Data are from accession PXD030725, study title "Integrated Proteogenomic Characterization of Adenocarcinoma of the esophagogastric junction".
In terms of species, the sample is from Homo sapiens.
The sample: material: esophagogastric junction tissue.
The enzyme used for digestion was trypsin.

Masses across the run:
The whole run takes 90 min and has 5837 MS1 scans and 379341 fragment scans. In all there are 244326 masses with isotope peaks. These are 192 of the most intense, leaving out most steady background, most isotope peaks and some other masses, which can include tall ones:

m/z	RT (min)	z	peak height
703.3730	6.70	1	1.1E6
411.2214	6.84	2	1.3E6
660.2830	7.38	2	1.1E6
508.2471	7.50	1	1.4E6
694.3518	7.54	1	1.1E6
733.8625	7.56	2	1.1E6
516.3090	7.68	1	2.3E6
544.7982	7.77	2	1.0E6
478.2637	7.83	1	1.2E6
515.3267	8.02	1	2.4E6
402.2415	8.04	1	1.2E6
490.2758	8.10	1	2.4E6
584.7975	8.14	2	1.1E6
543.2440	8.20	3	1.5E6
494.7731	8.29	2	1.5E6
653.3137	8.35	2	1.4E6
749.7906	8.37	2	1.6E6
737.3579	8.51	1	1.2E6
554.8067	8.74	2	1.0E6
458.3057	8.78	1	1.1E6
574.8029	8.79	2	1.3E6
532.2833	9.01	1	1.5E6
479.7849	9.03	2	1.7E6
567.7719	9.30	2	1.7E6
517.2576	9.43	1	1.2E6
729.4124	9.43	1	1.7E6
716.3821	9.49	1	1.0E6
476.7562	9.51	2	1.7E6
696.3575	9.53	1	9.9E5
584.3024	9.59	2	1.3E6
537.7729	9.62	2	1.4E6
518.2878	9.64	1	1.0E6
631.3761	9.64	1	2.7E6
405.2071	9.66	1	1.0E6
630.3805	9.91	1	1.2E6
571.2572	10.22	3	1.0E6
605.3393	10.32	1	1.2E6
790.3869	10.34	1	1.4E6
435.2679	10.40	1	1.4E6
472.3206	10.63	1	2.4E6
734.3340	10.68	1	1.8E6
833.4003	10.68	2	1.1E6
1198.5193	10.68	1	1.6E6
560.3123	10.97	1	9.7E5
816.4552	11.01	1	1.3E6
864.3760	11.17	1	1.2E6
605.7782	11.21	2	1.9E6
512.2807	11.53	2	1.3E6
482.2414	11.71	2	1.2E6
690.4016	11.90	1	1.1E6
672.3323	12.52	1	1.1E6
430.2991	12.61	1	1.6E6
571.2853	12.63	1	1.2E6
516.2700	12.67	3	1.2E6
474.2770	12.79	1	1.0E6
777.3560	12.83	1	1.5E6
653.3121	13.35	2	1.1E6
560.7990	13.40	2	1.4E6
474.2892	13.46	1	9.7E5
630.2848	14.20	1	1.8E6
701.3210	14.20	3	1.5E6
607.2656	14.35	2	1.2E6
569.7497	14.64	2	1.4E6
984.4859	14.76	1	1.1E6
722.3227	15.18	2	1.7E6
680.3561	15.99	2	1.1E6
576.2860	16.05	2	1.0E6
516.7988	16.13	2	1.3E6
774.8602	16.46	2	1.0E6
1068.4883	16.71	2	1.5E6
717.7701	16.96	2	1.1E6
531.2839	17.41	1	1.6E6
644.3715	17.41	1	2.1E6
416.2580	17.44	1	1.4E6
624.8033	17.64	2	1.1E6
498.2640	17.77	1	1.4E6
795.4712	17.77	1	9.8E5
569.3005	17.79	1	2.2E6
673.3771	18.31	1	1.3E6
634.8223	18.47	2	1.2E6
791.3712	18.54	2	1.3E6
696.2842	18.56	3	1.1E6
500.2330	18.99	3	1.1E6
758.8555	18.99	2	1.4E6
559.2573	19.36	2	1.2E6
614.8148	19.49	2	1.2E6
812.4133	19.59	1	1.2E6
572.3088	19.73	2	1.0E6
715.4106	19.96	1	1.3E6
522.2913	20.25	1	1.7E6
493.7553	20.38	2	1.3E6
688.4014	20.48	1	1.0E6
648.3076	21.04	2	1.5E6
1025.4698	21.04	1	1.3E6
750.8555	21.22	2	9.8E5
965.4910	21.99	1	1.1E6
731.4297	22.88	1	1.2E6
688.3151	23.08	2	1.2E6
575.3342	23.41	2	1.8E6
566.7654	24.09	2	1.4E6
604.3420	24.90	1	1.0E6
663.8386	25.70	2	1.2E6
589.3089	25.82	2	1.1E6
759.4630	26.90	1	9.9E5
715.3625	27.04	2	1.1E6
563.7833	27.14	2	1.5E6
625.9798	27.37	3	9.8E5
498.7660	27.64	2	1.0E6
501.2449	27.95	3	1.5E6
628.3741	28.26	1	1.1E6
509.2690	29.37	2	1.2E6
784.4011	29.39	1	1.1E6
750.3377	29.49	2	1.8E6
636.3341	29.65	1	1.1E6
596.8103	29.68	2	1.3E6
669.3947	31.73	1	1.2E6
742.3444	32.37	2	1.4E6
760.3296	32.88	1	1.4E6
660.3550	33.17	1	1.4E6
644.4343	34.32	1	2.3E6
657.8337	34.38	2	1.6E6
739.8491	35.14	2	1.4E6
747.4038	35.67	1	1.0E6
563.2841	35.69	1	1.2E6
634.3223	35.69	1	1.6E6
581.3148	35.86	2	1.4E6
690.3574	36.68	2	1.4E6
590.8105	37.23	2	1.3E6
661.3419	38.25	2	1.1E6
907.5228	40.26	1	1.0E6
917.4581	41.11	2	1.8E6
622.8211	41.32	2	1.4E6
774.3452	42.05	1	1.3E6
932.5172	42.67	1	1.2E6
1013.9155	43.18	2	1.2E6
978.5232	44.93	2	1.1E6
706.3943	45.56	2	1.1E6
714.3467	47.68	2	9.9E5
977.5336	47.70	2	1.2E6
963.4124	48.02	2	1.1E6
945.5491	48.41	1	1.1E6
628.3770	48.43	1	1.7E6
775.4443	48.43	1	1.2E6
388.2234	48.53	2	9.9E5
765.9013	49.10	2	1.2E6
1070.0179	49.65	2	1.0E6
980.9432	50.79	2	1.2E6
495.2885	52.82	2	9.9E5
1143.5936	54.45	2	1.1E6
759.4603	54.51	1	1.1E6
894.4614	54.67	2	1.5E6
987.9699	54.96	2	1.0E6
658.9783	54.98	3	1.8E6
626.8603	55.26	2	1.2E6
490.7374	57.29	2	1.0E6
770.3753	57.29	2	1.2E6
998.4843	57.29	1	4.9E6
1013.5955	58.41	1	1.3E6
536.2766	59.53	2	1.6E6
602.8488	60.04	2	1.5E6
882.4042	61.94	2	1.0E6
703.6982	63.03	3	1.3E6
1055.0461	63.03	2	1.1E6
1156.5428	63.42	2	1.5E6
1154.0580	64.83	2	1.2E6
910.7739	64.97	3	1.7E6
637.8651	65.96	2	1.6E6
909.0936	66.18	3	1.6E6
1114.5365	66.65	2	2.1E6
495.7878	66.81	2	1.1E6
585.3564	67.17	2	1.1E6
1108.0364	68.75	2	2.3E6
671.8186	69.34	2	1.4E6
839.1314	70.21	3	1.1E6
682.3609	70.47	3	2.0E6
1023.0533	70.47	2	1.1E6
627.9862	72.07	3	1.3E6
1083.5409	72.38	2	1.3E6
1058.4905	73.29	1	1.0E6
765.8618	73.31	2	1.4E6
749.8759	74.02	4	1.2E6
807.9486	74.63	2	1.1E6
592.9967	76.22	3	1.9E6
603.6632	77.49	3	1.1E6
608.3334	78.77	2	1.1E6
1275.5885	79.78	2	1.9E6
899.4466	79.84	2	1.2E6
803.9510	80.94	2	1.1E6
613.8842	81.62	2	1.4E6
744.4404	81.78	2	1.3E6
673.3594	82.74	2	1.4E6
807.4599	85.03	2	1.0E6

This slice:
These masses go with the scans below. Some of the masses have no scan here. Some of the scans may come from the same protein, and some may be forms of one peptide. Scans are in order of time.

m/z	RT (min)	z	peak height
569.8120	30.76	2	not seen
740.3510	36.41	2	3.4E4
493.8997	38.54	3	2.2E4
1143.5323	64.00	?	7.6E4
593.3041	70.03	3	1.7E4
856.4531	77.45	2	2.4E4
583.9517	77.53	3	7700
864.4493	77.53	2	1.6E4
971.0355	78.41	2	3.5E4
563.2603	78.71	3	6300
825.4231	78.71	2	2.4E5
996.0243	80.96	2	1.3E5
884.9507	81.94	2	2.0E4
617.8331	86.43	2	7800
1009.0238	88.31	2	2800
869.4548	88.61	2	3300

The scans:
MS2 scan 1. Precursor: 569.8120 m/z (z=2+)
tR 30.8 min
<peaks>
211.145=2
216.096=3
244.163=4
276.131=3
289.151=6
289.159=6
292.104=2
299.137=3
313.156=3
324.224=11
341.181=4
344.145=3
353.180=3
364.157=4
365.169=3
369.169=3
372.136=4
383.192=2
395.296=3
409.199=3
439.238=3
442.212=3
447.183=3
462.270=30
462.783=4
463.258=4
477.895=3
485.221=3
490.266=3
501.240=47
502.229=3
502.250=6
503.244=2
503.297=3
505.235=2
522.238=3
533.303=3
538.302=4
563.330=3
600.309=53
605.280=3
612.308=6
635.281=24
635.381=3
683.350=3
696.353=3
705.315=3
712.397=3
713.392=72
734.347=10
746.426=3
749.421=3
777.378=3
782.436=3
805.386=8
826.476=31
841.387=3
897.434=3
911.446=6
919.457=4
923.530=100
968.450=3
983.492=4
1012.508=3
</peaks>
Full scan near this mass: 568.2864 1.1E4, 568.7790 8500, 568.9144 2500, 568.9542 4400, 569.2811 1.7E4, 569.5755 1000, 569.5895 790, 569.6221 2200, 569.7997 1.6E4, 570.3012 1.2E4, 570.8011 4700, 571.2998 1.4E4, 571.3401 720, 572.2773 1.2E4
Proposed sequence: SQPLLVPDNR
Chance of being right: 99%
Lower-ranked matches: n/a
Annotation: 289.16 -> y2 +NR, 501.24 -> y4 +PD, 600.31 -> y5 +V, 713.39 -> y6 +L, 826.48 -> y7 +L, 923.53 -> y8 +P, 462.27 -> y8++, 216.10 -> b2 +SQ, 211.15 -> int PL

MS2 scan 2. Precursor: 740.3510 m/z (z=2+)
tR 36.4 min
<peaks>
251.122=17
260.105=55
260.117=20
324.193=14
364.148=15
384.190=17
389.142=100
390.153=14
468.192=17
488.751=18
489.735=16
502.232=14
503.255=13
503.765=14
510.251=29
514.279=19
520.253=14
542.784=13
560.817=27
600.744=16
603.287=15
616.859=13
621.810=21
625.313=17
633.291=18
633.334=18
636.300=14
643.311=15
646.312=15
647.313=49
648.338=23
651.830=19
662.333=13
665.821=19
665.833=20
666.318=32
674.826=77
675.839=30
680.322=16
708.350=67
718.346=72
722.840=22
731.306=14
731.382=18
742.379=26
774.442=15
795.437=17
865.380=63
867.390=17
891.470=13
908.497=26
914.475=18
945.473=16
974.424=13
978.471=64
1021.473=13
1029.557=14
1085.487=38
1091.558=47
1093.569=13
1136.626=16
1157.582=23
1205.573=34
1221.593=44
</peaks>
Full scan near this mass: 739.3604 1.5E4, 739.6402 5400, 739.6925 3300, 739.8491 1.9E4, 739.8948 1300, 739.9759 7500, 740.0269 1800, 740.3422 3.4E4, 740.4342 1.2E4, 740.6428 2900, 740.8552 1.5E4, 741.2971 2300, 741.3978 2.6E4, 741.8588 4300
Proposed sequence: MQELLM[Oxidation]AHDFTK
Chance of being right: 99%
Lower-ranked matches: n/a
Annotation: 510.25 -> y4, 647.31 -> y5 +H, 718.35 -> y6 +A, 865.38 -> y7 +M[Oxidation], 978.47 -> y8 +L, 489.74 -> y8++, 1091.56 -> y9 +L, 674.83 -> y11++ +QE, 260.11 -> b2 +MQ, 389.14 -> b3 +E, 502.23 -> b4 +L, 1085.49 -> b9, 665.82 -> y11-H2O++, 666.32 -> y11-NH3++, 1021.47 -> b9-CH4SO, 708.35 -> prec-CH4SO++, 364.15 -> int DFT

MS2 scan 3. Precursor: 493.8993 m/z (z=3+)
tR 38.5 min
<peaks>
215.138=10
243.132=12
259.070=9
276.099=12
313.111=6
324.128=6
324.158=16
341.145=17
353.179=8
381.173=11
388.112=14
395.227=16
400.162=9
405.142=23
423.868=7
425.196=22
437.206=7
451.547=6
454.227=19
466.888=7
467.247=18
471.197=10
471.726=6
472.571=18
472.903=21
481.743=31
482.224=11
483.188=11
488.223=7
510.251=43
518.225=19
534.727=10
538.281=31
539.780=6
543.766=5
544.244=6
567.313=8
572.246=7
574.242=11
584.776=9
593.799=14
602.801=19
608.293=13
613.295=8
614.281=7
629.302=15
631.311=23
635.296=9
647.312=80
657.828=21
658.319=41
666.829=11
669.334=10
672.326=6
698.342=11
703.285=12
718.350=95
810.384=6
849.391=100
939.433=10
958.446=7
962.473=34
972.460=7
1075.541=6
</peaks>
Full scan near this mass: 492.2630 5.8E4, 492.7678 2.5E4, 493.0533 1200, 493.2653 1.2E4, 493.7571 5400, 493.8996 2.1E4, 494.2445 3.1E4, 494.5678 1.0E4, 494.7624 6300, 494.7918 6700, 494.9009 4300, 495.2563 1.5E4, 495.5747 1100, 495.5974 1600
The same neutral mass as scan 2, at another charge, but 2 min later. A modification may sit on another residue here, which would move the fragments between the two sites. Shared peaks include scan 2's y4, y5 and y6.
Proposed sequence: M[Oxidation]QELLMAHDFTK
Chance of being right: 99%
Lower-ranked matches: n/a
Annotation: 395.23 -> y3 +FTK, 510.25 -> y4 +D, 647.31 -> y5 +H, 324.16 -> y5++, 718.35 -> y6 +A, 849.39 -> y7 +M, 425.20 -> y7++, 962.47 -> y8 +L, 481.74 -> y8++, 1075.54 -> y9 +L, 538.28 -> y9++, 602.80 -> y10++ +E, 666.83 -> y11++ +Q, 276.10 -> b2 +M[Oxidation]Q, 405.14 -> b3 +E, 518.23 -> b4 +L, 631.31 -> b5 +L, 629.30 -> y5-H2O, 593.80 -> y10-H2O++, 657.83 -> y11-H2O++, 658.32 -> y11-NH3++, 259.07 -> b2-NH3, 341.15 -> b3-CH4SO, 388.11 -> b3-NH3, 454.23 -> b4-CH4SO, 567.31 -> b5-CH4SO, 613.30 -> b5-H2O, 614.28 -> b5-NH3, 534.73 -> b9-NH3++, 472.57 -> prec-CH4SO+++, 488.22 -> prec-NH3+++, 215.14 -> int EL-CO, 243.13 -> int EL, 324.13 -> int AHD, 400.16 -> int HDF, 471.20 -> int AHDF, 472.90 -> prec-CH4SO+++ isotope

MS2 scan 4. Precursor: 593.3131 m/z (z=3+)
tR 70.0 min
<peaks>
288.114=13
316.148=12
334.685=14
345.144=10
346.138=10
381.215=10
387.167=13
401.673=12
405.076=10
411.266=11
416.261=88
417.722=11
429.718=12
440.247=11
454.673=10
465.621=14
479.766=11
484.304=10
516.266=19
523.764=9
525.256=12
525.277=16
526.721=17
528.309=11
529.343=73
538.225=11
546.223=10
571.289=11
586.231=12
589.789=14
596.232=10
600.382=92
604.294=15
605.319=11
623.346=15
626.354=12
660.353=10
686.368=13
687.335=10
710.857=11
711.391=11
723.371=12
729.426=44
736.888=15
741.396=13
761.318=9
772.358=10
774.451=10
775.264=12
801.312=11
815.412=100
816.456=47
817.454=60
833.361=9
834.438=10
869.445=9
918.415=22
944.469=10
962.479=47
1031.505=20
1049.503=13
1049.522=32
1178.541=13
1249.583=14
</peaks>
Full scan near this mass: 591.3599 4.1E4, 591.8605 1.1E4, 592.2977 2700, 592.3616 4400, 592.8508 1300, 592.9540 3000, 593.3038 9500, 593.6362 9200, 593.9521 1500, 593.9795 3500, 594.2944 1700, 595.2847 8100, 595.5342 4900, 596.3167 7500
Proposed sequence: KLEISDEFSEAIGALR
Chance of being right: 99%
Lower-ranked matches: n/a
Annotation: 416.26 -> y4, 529.34 -> y5 +I, 600.38 -> y6 +A, 729.43 -> y7 +E, 816.46 -> y8 +S, 604.29 -> y11++ +DEF, 484.30 -> b4, 686.37 -> b6 +SD, 815.41 -> b7 +E, 962.48 -> b8 +F, 1049.52 -> b9 +S, 525.26 -> b9++, 1178.54 -> b10 +E, 589.79 -> b10++, 1249.58 -> b11 +A, 334.69 -> b6-H2O++, 944.47 -> b8-H2O, 1031.51 -> b9-H2O, 316.15 -> int ISD

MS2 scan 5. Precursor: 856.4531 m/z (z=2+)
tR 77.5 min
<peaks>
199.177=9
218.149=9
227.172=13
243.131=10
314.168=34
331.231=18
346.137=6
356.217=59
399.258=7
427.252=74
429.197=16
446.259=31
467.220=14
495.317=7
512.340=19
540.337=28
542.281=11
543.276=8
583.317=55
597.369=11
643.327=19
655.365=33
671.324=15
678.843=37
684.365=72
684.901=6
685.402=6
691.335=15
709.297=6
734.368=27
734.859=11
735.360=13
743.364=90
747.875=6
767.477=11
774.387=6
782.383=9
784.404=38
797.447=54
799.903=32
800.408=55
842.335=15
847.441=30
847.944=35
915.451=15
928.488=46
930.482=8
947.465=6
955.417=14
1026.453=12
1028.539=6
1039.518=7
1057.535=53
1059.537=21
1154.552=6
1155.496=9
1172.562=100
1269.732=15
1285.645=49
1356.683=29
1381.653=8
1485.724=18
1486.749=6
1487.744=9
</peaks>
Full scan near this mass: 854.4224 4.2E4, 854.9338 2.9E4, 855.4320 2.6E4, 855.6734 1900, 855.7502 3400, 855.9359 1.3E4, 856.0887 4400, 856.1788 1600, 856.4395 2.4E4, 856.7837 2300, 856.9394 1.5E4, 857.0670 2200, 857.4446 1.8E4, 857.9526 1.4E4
Proposed sequence: LLEALDEMLTHDIAK
Chance of being right: 99%
Lower-ranked matches: n/a
Annotation: 218.15 -> y2 +AK, 331.23 -> y3 +I, 446.26 -> y4 +D, 583.32 -> y5 +H, 684.37 -> y6 +T, 797.45 -> y7 +L, 928.49 -> y8 +M, 1057.54 -> y9 +E, 1172.56 -> y10 +D, 1285.65 -> y11 +L, 643.33 -> y11++, 1356.68 -> y12 +A, 678.84 -> y12++, 1485.72 -> y13 +E, 743.36 -> y13++, 799.90 -> y14++ +L, 227.17 -> b2 +LL, 356.22 -> b3 +E, 427.25 -> b4 +A, 540.34 -> b5 +L, 655.37 -> b6 +D, 784.40 -> b7 +E, 915.45 -> b8 +M, 1028.54 -> b9 +L, 1381.65 -> b12 +THD, 691.34 -> b12++, 747.88 -> b13++ +I, 1039.52 -> y9-H2O, 1154.55 -> y10-H2O, 734.37 -> y13-H2O++, 734.86 -> y13-NH3++, 774.39 -> b14-H2O++, 199.18 -> a2, 399.26 -> a4, 512.34 -> a5, 847.44 -> prec-H2O++, 847.94 -> prec-NH3++, 243.13 -> int LE, 314.17 -> int LEA, 429.20 -> int EALD, 467.22 -> int LTHD, 735.36 -> y13-NH3++ isotope, 800.41 -> y14++ isotope

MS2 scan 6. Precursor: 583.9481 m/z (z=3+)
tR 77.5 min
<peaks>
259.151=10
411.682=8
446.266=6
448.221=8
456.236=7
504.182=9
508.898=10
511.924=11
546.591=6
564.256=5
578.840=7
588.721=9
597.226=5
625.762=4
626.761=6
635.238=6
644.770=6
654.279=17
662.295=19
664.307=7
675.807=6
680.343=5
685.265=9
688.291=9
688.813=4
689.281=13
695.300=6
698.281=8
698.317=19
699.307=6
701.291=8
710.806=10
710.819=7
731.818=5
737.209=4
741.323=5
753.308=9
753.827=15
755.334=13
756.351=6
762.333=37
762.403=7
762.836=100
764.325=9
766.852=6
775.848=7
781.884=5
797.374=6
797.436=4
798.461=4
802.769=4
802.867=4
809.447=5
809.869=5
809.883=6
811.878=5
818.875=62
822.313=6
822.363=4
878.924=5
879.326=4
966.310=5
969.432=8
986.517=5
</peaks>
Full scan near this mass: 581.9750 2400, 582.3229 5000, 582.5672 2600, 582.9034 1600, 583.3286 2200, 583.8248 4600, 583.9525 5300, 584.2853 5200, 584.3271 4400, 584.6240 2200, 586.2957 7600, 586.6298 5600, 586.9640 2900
Compared with scan 5, the neutral mass is about 37.93 Da heavier. Shared peaks include that scan's y4 and y7. Moved by the same mass, divided by the ion's charge: that scan's b13++ to 766.85, y11++ to 662.30, y13++ to 762.33, y14++ to 818.88.
Proposed sequence: LLEALDEMLTHDIAK, carrying a calcium ion in place of two protons (+37.947 Da) at an undetermined site
Chance of being right: 90%
Lower-ranked matches: n/a
Annotation: 446.27 -> y4, 797.44 -> y7 +LTH, 662.30 -> y11++, 762.33 -> y13++ +EA, 818.88 -> y14++ +L, 822.36 -> b7, 766.85 -> b13++, 456.24 -> y8-NH3++, 688.81 -> y12-H2O++, 753.83 -> y13-NH3++, 809.88 -> y14-H2O++, 701.29 -> b12-H2O++

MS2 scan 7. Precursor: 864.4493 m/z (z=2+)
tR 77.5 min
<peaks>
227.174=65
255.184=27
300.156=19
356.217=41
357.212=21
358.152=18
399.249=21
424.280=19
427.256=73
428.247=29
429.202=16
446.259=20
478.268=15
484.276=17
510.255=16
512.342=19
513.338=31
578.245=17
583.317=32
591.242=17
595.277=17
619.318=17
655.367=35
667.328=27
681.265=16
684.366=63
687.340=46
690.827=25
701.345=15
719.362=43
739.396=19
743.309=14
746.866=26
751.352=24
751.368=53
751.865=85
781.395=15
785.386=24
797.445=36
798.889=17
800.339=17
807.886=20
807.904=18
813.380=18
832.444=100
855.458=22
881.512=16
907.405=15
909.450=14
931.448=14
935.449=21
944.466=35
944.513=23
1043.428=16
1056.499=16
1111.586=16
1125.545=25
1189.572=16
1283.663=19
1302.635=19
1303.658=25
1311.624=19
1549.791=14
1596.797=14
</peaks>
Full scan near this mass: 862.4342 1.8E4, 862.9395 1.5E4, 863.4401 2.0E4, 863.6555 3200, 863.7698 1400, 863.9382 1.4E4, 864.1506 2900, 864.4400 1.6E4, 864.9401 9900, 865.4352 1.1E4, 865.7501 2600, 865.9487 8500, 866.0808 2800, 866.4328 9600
Relative to scan 5, the neutral mass is about 15.99 Da heavier. Recurring here: that scan's b2, b3, b4, b6, y4, y5, y6 and y7. Shifted by that mass, divided by the ion's charge: scan 5's b8 to 931.45, y13++ to 751.37, y14++ to 807.90.
Proposed sequence: LLEALDEM[Oxidation]LTHDIAK
Chance of being right: 99%
Lower-ranked matches: n/a
Annotation: 446.26 -> y4, 583.32 -> y5 +H, 684.37 -> y6 +T, 797.45 -> y7 +L, 751.37 -> y13++, 807.90 -> y14++ +L, 227.17 -> b2 +LL, 356.22 -> b3 +E, 427.26 -> b4 +A, 655.37 -> b6 +LD, 931.45 -> b8 +EM[Oxidation], 428.25 -> y4-H2O, 667.33 -> y6-NH3, 1056.50 -> y9-NH3, 719.36 -> y13-CH4SO++, 1596.80 -> y14-H2O, 798.89 -> y14-H2O++, 746.87 -> b13-H2O++, 832.44 -> prec-CH4SO++, 300.16 -> int ALD, 751.87 -> y13++ isotope

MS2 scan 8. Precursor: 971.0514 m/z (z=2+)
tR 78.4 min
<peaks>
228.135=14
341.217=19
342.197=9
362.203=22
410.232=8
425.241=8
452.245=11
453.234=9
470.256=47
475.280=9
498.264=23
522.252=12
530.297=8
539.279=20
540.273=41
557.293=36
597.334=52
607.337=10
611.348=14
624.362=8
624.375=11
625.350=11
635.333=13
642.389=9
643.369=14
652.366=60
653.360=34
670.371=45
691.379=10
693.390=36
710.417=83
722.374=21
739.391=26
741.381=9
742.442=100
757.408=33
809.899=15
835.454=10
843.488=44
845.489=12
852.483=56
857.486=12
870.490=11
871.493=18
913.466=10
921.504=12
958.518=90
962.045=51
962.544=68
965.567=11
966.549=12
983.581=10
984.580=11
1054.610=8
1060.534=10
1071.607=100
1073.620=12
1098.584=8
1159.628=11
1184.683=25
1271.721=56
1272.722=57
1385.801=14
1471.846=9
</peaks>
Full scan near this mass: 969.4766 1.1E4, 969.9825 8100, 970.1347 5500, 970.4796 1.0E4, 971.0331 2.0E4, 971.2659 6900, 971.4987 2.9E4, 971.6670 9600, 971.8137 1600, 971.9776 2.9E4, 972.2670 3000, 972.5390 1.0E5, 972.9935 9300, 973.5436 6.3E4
Proposed sequence: QVLESISIIDTPGILSGAK
Chance of being right: 99%
Lower-ranked matches: n/a
Annotation: 362.20 -> y4, 475.28 -> y5 +L, 742.44 -> y8 +PGI, 843.49 -> y9 +T, 958.52 -> y10 +D, 1071.61 -> y11 +I, 1184.68 -> y12 +I, 1271.72 -> y13 +S, 1471.85 -> y15 +SI, 857.49 -> y17++ +LE, 228.14 -> b2 +QV, 341.22 -> b3 +L, 470.26 -> b4 +E, 557.29 -> b5 +S, 670.37 -> b6 +I, 757.41 -> b7 +S, 870.49 -> b8 +I, 983.58 -> b9 +I, 1098.58 -> b10 +D, 452.25 -> b4-H2O, 453.23 -> b4-NH3, 539.28 -> b5-H2O, 540.27 -> b5-NH3, 652.37 -> b6-H2O, 653.36 -> b6-NH3, 739.39 -> b7-H2O, 852.48 -> b8-H2O, 965.57 -> b9-H2O, 966.55 -> b9-NH3, 962.05 -> prec-H2O++, 962.54 -> prec-NH3++, 984.58 -> b9 isotope, 1272.72 -> y13 isotope

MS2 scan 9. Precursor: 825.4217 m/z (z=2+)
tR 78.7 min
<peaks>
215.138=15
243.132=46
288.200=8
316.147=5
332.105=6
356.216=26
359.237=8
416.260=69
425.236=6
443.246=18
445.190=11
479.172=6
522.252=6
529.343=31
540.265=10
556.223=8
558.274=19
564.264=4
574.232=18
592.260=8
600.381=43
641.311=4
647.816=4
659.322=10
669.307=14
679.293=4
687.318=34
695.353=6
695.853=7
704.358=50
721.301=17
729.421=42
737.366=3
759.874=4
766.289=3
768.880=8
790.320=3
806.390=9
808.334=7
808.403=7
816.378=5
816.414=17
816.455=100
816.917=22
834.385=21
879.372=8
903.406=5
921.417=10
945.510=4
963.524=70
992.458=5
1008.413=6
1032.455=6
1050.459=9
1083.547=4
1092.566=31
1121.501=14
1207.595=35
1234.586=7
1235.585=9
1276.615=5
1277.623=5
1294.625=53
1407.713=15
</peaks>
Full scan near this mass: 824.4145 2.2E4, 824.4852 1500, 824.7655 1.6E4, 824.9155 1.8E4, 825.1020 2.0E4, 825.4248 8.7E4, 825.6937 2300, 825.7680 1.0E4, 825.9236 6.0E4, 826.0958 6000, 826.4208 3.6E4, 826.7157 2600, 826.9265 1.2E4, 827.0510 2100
Compared with scan 4, this peptide measures about 128.09 Da lighter. Recurring here: that scan's y4, y5, y6, y7 and y8. Shifted by that mass: that scan's b4 to 356.22 (b3 here), b6 to 558.27 (b5 here), b7 to 687.32 (b6 here), b8 to 834.39 (b7 here), b9 to 921.42 (b8 here).
Proposed sequence: LEISDEFSEAIGALR
Chance of being right: 99%
Lower-ranked matches: n/a
Annotation: 288.20 -> y2 +LR, 359.24 -> y3 +A, 416.26 -> y4 +G, 529.34 -> y5 +I, 600.38 -> y6 +A, 729.42 -> y7 +E, 816.46 -> y8 +S, 963.52 -> y9 +F, 1092.57 -> y10 +E, 1207.60 -> y11 +D, 1294.63 -> y12 +S, 647.82 -> y12++, 1407.71 -> y13 +I, 704.36 -> y13++, 768.88 -> y14++ +E, 243.13 -> b2 +LE, 356.22 -> b3 +I, 443.25 -> b4 +S, 558.27 -> b5 +D, 687.32 -> b6 +E, 834.39 -> b7 +F, 921.42 -> b8 +S, 1050.46 -> b9 +E, 1121.50 -> b10 +A, 1234.59 -> b11 +I, 945.51 -> y9-H2O, 1276.62 -> y12-H2O, 695.35 -> y13-H2O++, 759.87 -> y14-H2O++, 425.24 -> b4-H2O, 540.27 -> b5-H2O, 669.31 -> b6-H2O, 816.38 -> b7-H2O, 903.41 -> b8-H2O, 1032.46 -> b9-H2O, 215.14 -> a2, 659.32 -> a6, 806.39 -> a7, 816.41 -> prec-H2O++, 316.15 -> int ISD, 332.11 -> int SDE, 445.19 -> int EISD, 695.85 -> y13-H2O++ isotope, 816.92 -> prec-H2O++ isotope, 1235.59 -> b11 isotope, 1277.62 -> y12-H2O isotope

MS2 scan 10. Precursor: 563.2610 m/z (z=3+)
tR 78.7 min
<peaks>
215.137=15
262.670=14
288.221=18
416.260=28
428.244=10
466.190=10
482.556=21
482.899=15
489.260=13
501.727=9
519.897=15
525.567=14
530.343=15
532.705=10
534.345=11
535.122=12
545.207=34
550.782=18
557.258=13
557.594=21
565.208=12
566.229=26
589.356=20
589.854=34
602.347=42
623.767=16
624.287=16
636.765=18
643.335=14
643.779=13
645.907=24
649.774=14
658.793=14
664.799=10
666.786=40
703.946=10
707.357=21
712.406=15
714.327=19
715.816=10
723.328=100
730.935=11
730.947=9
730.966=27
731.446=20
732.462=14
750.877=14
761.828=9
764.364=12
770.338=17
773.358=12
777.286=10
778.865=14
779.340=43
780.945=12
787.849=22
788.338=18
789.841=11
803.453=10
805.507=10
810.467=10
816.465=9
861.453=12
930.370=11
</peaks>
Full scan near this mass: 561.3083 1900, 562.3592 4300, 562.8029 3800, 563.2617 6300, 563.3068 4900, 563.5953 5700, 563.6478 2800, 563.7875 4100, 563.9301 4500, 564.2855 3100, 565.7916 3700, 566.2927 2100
Proposed sequence: LEISDEFSEAIGALR, carrying a calcium ion in place of two protons (+37.947 Da) at an undetermined site
Chance of being right: 40%
Lower-ranked matches: something else (60%)
Annotation: 416.26 -> y4, 666.79 -> y12++, 723.33 -> y13++ +I, 482.56 -> y13+++, 787.85 -> y14++ +E, 525.57 -> y14+++, 714.33 -> y13-H2O++, 779.34 -> y14-NH3++, 215.14 -> a2, 557.26 -> prec-H2O+++, 557.59 -> prec-H2O+++ isotope

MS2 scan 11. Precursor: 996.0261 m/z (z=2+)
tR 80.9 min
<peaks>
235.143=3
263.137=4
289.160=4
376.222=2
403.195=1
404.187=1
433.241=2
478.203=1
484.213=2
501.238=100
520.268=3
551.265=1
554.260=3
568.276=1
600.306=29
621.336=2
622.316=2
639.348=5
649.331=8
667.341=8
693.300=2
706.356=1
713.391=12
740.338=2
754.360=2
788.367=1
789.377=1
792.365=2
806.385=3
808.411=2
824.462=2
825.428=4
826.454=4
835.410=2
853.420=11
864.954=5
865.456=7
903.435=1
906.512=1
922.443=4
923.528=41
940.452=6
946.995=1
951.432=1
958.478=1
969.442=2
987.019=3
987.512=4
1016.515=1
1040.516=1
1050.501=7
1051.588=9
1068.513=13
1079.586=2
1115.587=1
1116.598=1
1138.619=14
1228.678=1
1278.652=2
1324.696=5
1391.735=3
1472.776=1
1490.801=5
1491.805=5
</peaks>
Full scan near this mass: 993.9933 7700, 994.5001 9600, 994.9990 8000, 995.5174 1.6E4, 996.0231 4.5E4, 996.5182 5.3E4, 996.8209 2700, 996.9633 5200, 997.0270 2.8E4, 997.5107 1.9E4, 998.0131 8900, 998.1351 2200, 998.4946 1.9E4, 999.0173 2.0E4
Compared with scan 1, this peptide measures about 852.43 Da heavier. Shared peaks include that scan's y2, y4, y5, y6 and y8. Moved by the same mass: scan 1's b2 to 1068.51 (b9 here).
Proposed sequence: VYIGSFWSQPLLVPDNR
Chance of being right: 99%
Lower-ranked matches: n/a
Annotation: 289.16 -> y2 +NR, 404.19 -> y3 +D, 501.24 -> y4 +P, 600.31 -> y5 +V, 713.39 -> y6 +L, 923.53 -> y8 +PL, 1051.59 -> y9 +Q, 1138.62 -> y10 +S, 1324.70 -> y11 +W, 808.41 -> y14++ +GSF, 864.95 -> y15++ +I, 263.14 -> b2 +VY, 376.22 -> b3 +I, 433.24 -> b4 +G, 520.27 -> b5 +S, 667.34 -> b6 +F, 853.42 -> b7 +W, 940.45 -> b8 +S, 1068.51 -> b9 +Q, 1278.65 -> b11 +PL, 1391.74 -> b12 +L, 1490.80 -> b13 +V, 484.21 -> y4-NH3, 649.33 -> b6-H2O, 835.41 -> b7-H2O, 922.44 -> b8-H2O, 1050.50 -> b9-H2O, 1472.78 -> b13-H2O, 235.14 -> a2, 639.35 -> a6, 825.43 -> a7, 1040.52 -> a9, 987.02 -> prec-H2O++, 987.51 -> prec-NH3++, 478.20 -> int GSFW, 865.46 -> y15++ isotope, 1491.81 -> b13 isotope

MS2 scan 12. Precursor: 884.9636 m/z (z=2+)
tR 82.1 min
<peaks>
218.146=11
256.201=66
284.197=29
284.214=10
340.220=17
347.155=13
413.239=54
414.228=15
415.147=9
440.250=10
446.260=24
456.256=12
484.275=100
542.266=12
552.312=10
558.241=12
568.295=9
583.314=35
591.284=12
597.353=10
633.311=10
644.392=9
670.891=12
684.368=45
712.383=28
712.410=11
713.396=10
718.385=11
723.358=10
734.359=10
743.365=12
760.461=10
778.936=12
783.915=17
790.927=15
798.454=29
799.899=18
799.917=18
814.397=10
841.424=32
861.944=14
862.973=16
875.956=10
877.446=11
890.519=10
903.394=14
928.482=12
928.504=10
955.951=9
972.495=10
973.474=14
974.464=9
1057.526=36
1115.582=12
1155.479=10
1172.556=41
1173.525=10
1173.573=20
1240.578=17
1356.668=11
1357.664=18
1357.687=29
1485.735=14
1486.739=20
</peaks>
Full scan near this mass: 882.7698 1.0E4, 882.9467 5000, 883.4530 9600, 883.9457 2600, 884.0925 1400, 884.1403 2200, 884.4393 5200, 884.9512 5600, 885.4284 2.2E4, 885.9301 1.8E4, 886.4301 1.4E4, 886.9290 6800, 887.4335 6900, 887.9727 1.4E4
Relative to scan 5, this peptide measures about 57.02 Da heavier. Recurring here: scan 5's y6, y8, y9, y10, y12, y13, y13++ and y14++. Shifted by that mass: that scan's b2 to 284.20, b3 to 413.24, b4 to 484.28, b5 to 597.35, b6 to 712.38.
Proposed sequence: [Carbamidomethyl]-LLEALDEMLTHDIAK
Chance of being right: 90%
Lower-ranked matches: n/a
Annotation: 218.15 -> y2 +AK, 446.26 -> y4 +DI, 583.31 -> y5 +H, 684.37 -> y6 +T, 928.48 -> y8 +ML, 1057.53 -> y9 +E, 1172.56 -> y10 +D, 1356.67 -> y12 +AL, 1485.74 -> y13 +E, 743.37 -> y13++, 799.92 -> y14++ +L, 284.20 -> b2 +[Carbamidomethyl]-LL, 413.24 -> b3 +E, 484.28 -> b4 +A, 597.35 -> b5 +L, 712.38 -> b6 +D, 841.42 -> b7 +E, 734.36 -> y13-H2O++, 256.20 -> a2, 875.96 -> prec-H2O++, 1357.66 -> y12 isotope, 1486.74 -> y13 isotope

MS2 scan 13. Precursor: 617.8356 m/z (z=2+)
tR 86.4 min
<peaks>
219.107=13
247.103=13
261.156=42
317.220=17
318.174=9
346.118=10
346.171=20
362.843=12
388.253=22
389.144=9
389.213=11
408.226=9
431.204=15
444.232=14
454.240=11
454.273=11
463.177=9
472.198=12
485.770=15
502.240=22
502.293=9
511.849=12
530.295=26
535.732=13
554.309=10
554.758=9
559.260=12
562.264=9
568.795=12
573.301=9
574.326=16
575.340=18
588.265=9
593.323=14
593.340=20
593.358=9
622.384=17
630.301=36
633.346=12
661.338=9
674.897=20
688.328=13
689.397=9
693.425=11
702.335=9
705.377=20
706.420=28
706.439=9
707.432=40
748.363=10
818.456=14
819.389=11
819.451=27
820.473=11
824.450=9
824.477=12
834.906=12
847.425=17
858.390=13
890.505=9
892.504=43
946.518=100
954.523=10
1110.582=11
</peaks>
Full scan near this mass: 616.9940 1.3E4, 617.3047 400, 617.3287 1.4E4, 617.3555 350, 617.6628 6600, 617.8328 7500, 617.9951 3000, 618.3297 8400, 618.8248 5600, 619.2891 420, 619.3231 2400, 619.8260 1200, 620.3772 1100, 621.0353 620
Proposed sequence: [Delta:H(2)C(2)]-VYGALMWALGK
Chance of being right: 85%
Lower-ranked matches: something else (15%)
Annotation: 317.22 -> y3 +LGK, 388.25 -> y4 +A, 574.33 -> y5 +W, 705.38 -> y6 +M, 818.46 -> y7 +L, 946.52 -> y9 +GA, 346.17 -> b3 +[Delta:H(2)C(2)]-VYG, 530.30 -> b5 +AL, 661.34 -> b6 +M, 847.43 -> b7 +W, 261.16 -> a2, 633.35 -> a6

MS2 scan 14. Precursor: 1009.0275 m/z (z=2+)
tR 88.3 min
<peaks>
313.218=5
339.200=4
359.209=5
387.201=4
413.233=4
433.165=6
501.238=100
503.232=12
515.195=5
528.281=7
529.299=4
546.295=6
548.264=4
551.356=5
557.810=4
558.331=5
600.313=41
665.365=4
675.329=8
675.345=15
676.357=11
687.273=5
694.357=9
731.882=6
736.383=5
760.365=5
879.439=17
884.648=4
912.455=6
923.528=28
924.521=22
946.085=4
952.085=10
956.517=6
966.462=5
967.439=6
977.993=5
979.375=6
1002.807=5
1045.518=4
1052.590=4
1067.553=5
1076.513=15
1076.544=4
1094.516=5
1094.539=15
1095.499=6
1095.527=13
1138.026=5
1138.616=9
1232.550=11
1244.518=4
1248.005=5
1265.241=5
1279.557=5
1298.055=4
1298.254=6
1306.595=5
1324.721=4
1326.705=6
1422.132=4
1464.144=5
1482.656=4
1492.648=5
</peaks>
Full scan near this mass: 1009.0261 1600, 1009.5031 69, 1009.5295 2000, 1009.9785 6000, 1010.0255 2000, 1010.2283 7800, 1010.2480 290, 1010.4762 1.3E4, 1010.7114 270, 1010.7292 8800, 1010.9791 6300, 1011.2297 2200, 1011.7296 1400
Proposed sequence: [Delta:H(2)C(2)]-VYIGSFWSQPLLVPDNR
Chance of being right: 35%
Lower-ranked matches: something else (65%)
Annotation: 501.24 -> y4, 600.31 -> y5 +V, 923.53 -> y8 +PLL, 1138.62 -> y10 +SQ, 1324.72 -> y11 +W, 736.38 -> y12++ +F, 546.30 -> b5, 879.44 -> b7 +FW, 966.46 -> b8 +S, 1094.54 -> b9 +Q, 528.28 -> b5-H2O, 675.35 -> b6-H2O, 1076.51 -> b9-H2O, 339.20 -> int QPL

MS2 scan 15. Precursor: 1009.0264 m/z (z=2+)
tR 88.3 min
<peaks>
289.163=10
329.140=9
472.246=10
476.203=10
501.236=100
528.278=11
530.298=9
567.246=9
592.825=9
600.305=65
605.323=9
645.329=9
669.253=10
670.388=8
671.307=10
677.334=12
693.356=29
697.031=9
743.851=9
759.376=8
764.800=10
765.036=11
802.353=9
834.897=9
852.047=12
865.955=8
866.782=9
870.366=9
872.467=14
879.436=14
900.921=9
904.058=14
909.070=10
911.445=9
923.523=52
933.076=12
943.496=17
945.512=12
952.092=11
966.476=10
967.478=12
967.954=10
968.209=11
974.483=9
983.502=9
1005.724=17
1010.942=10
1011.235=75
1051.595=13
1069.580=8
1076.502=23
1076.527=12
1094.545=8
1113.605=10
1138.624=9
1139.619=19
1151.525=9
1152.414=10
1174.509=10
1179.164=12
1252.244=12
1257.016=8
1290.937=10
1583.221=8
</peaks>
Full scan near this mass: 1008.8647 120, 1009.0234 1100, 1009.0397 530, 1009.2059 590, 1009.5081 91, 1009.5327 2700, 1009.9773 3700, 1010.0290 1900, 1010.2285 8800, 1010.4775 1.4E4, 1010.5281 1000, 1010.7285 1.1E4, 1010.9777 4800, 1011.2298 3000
Proposed sequence: [Delta:H(2)C(2)]-VYIGSFWSQPLLVPDNR
Chance of being right: 35%
Lower-ranked matches: something else (65%)
Annotation: 289.16 -> y2 +NR, 501.24 -> y4 +PD, 600.31 -> y5 +V, 923.52 -> y8 +PLL, 1051.60 -> y9 +Q, 1138.62 -> y10 +S, 693.36 -> b6, 879.44 -> b7 +W, 966.48 -> b8 +S, 1094.55 -> b9 +Q, 528.28 -> b5-H2O, 1076.53 -> b9-H2O

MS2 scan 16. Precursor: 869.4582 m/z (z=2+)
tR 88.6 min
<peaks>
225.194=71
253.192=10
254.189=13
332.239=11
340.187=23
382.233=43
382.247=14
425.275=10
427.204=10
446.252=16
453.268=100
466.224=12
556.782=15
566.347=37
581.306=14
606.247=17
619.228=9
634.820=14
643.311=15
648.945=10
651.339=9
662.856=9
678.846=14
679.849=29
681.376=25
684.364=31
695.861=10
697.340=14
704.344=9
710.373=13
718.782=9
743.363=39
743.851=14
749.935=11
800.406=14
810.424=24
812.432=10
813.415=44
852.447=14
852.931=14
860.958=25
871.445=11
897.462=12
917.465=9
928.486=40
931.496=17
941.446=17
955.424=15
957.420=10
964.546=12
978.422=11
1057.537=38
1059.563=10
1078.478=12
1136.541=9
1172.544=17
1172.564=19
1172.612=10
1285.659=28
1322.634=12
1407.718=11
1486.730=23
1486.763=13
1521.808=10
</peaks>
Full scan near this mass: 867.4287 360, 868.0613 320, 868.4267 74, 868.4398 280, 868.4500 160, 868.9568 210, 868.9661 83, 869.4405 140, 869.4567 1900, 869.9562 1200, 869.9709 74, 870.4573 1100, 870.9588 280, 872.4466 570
Against scan 5, the neutral mass is about 26.01 Da heavier. Recurring here: scan 5's y4, y6, y8, y9, y10, y11, y12++ and y13++. Moved by the same mass: scan 5's b3 to 382.23, b4 to 453.27, b5 to 566.35, b6 to 681.38, b7 to 810.42.
Proposed sequence: [Delta:H(2)C(2)]-LLEALDEMLTHDIAK
Chance of being right: 90%
Lower-ranked matches: n/a
Annotation: 446.25 -> y4, 684.36 -> y6 +TH, 928.49 -> y8 +ML, 1057.54 -> y9 +E, 1172.56 -> y10 +D, 1285.66 -> y11 +L, 678.85 -> y12++ +A, 743.36 -> y13++ +E, 253.19 -> b2 +[Delta:H(2)C(2)]-LL, 382.23 -> b3 +E, 453.27 -> b4 +A, 566.35 -> b5 +L, 681.38 -> b6 +D, 810.42 -> b7 +E, 941.45 -> b8 +M, 704.34 -> b12++, 634.82 -> y11-NH3++, 225.19 -> a2, 425.28 -> a4, 860.96 -> prec-NH3++

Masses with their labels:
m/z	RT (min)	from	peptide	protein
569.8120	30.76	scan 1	SQPLLVPDNR	EHD2
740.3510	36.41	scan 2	MQELLM[Oxidation]AHDFTK	EHD2
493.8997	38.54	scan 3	M[Oxidation]QELLMAHDFTK	EHD2
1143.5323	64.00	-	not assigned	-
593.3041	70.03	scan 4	KLEISDEFSEAIGALR	EHD2
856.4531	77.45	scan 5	LLEALDEMLTHDIAK	EHD2
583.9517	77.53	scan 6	LLEALDEMLTHDIAK and a calcium ion in place of two protons (+37.947 Da), position not fixed by the fragments	EHD2
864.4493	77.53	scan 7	LLEALDEM[Oxidation]LTHDIAK	EHD2
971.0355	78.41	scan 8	QVLESISIIDTPGILSGAK	EHD2
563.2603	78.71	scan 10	LEISDEFSEAIGALR and a calcium ion in place of two protons (+37.947 Da), position not fixed by the fragments (only a guess)	EHD2, if the peptide is right
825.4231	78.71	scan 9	LEISDEFSEAIGALR	EHD2
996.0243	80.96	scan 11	VYIGSFWSQPLLVPDNR	EHD2
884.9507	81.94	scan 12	[Carbamidomethyl]-LLEALDEMLTHDIAK	EHD2
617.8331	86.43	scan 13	[Delta:H(2)C(2)]-VYGALMWALGK	EHD2
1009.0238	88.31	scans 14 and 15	[Delta:H(2)C(2)]-VYIGSFWSQPLLVPDNR (only a guess)	EHD2, if the peptide is right
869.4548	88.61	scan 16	[Delta:H(2)C(2)]-LLEALDEMLTHDIAK	EHD2

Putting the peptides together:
- Scans 1, 2, 3, 4, 5, 6, 7, 8, 9, 11, 12, 13 and 16: 8 peptides of EH domain-containing protein 2 (EHD2, Q9NZN4). These scans cover residues 144-162, 193-208, 232-242, 252-268, 359-370 and 378-392 of its 543 residues. Scans 10, 14 and 15 may belong here too.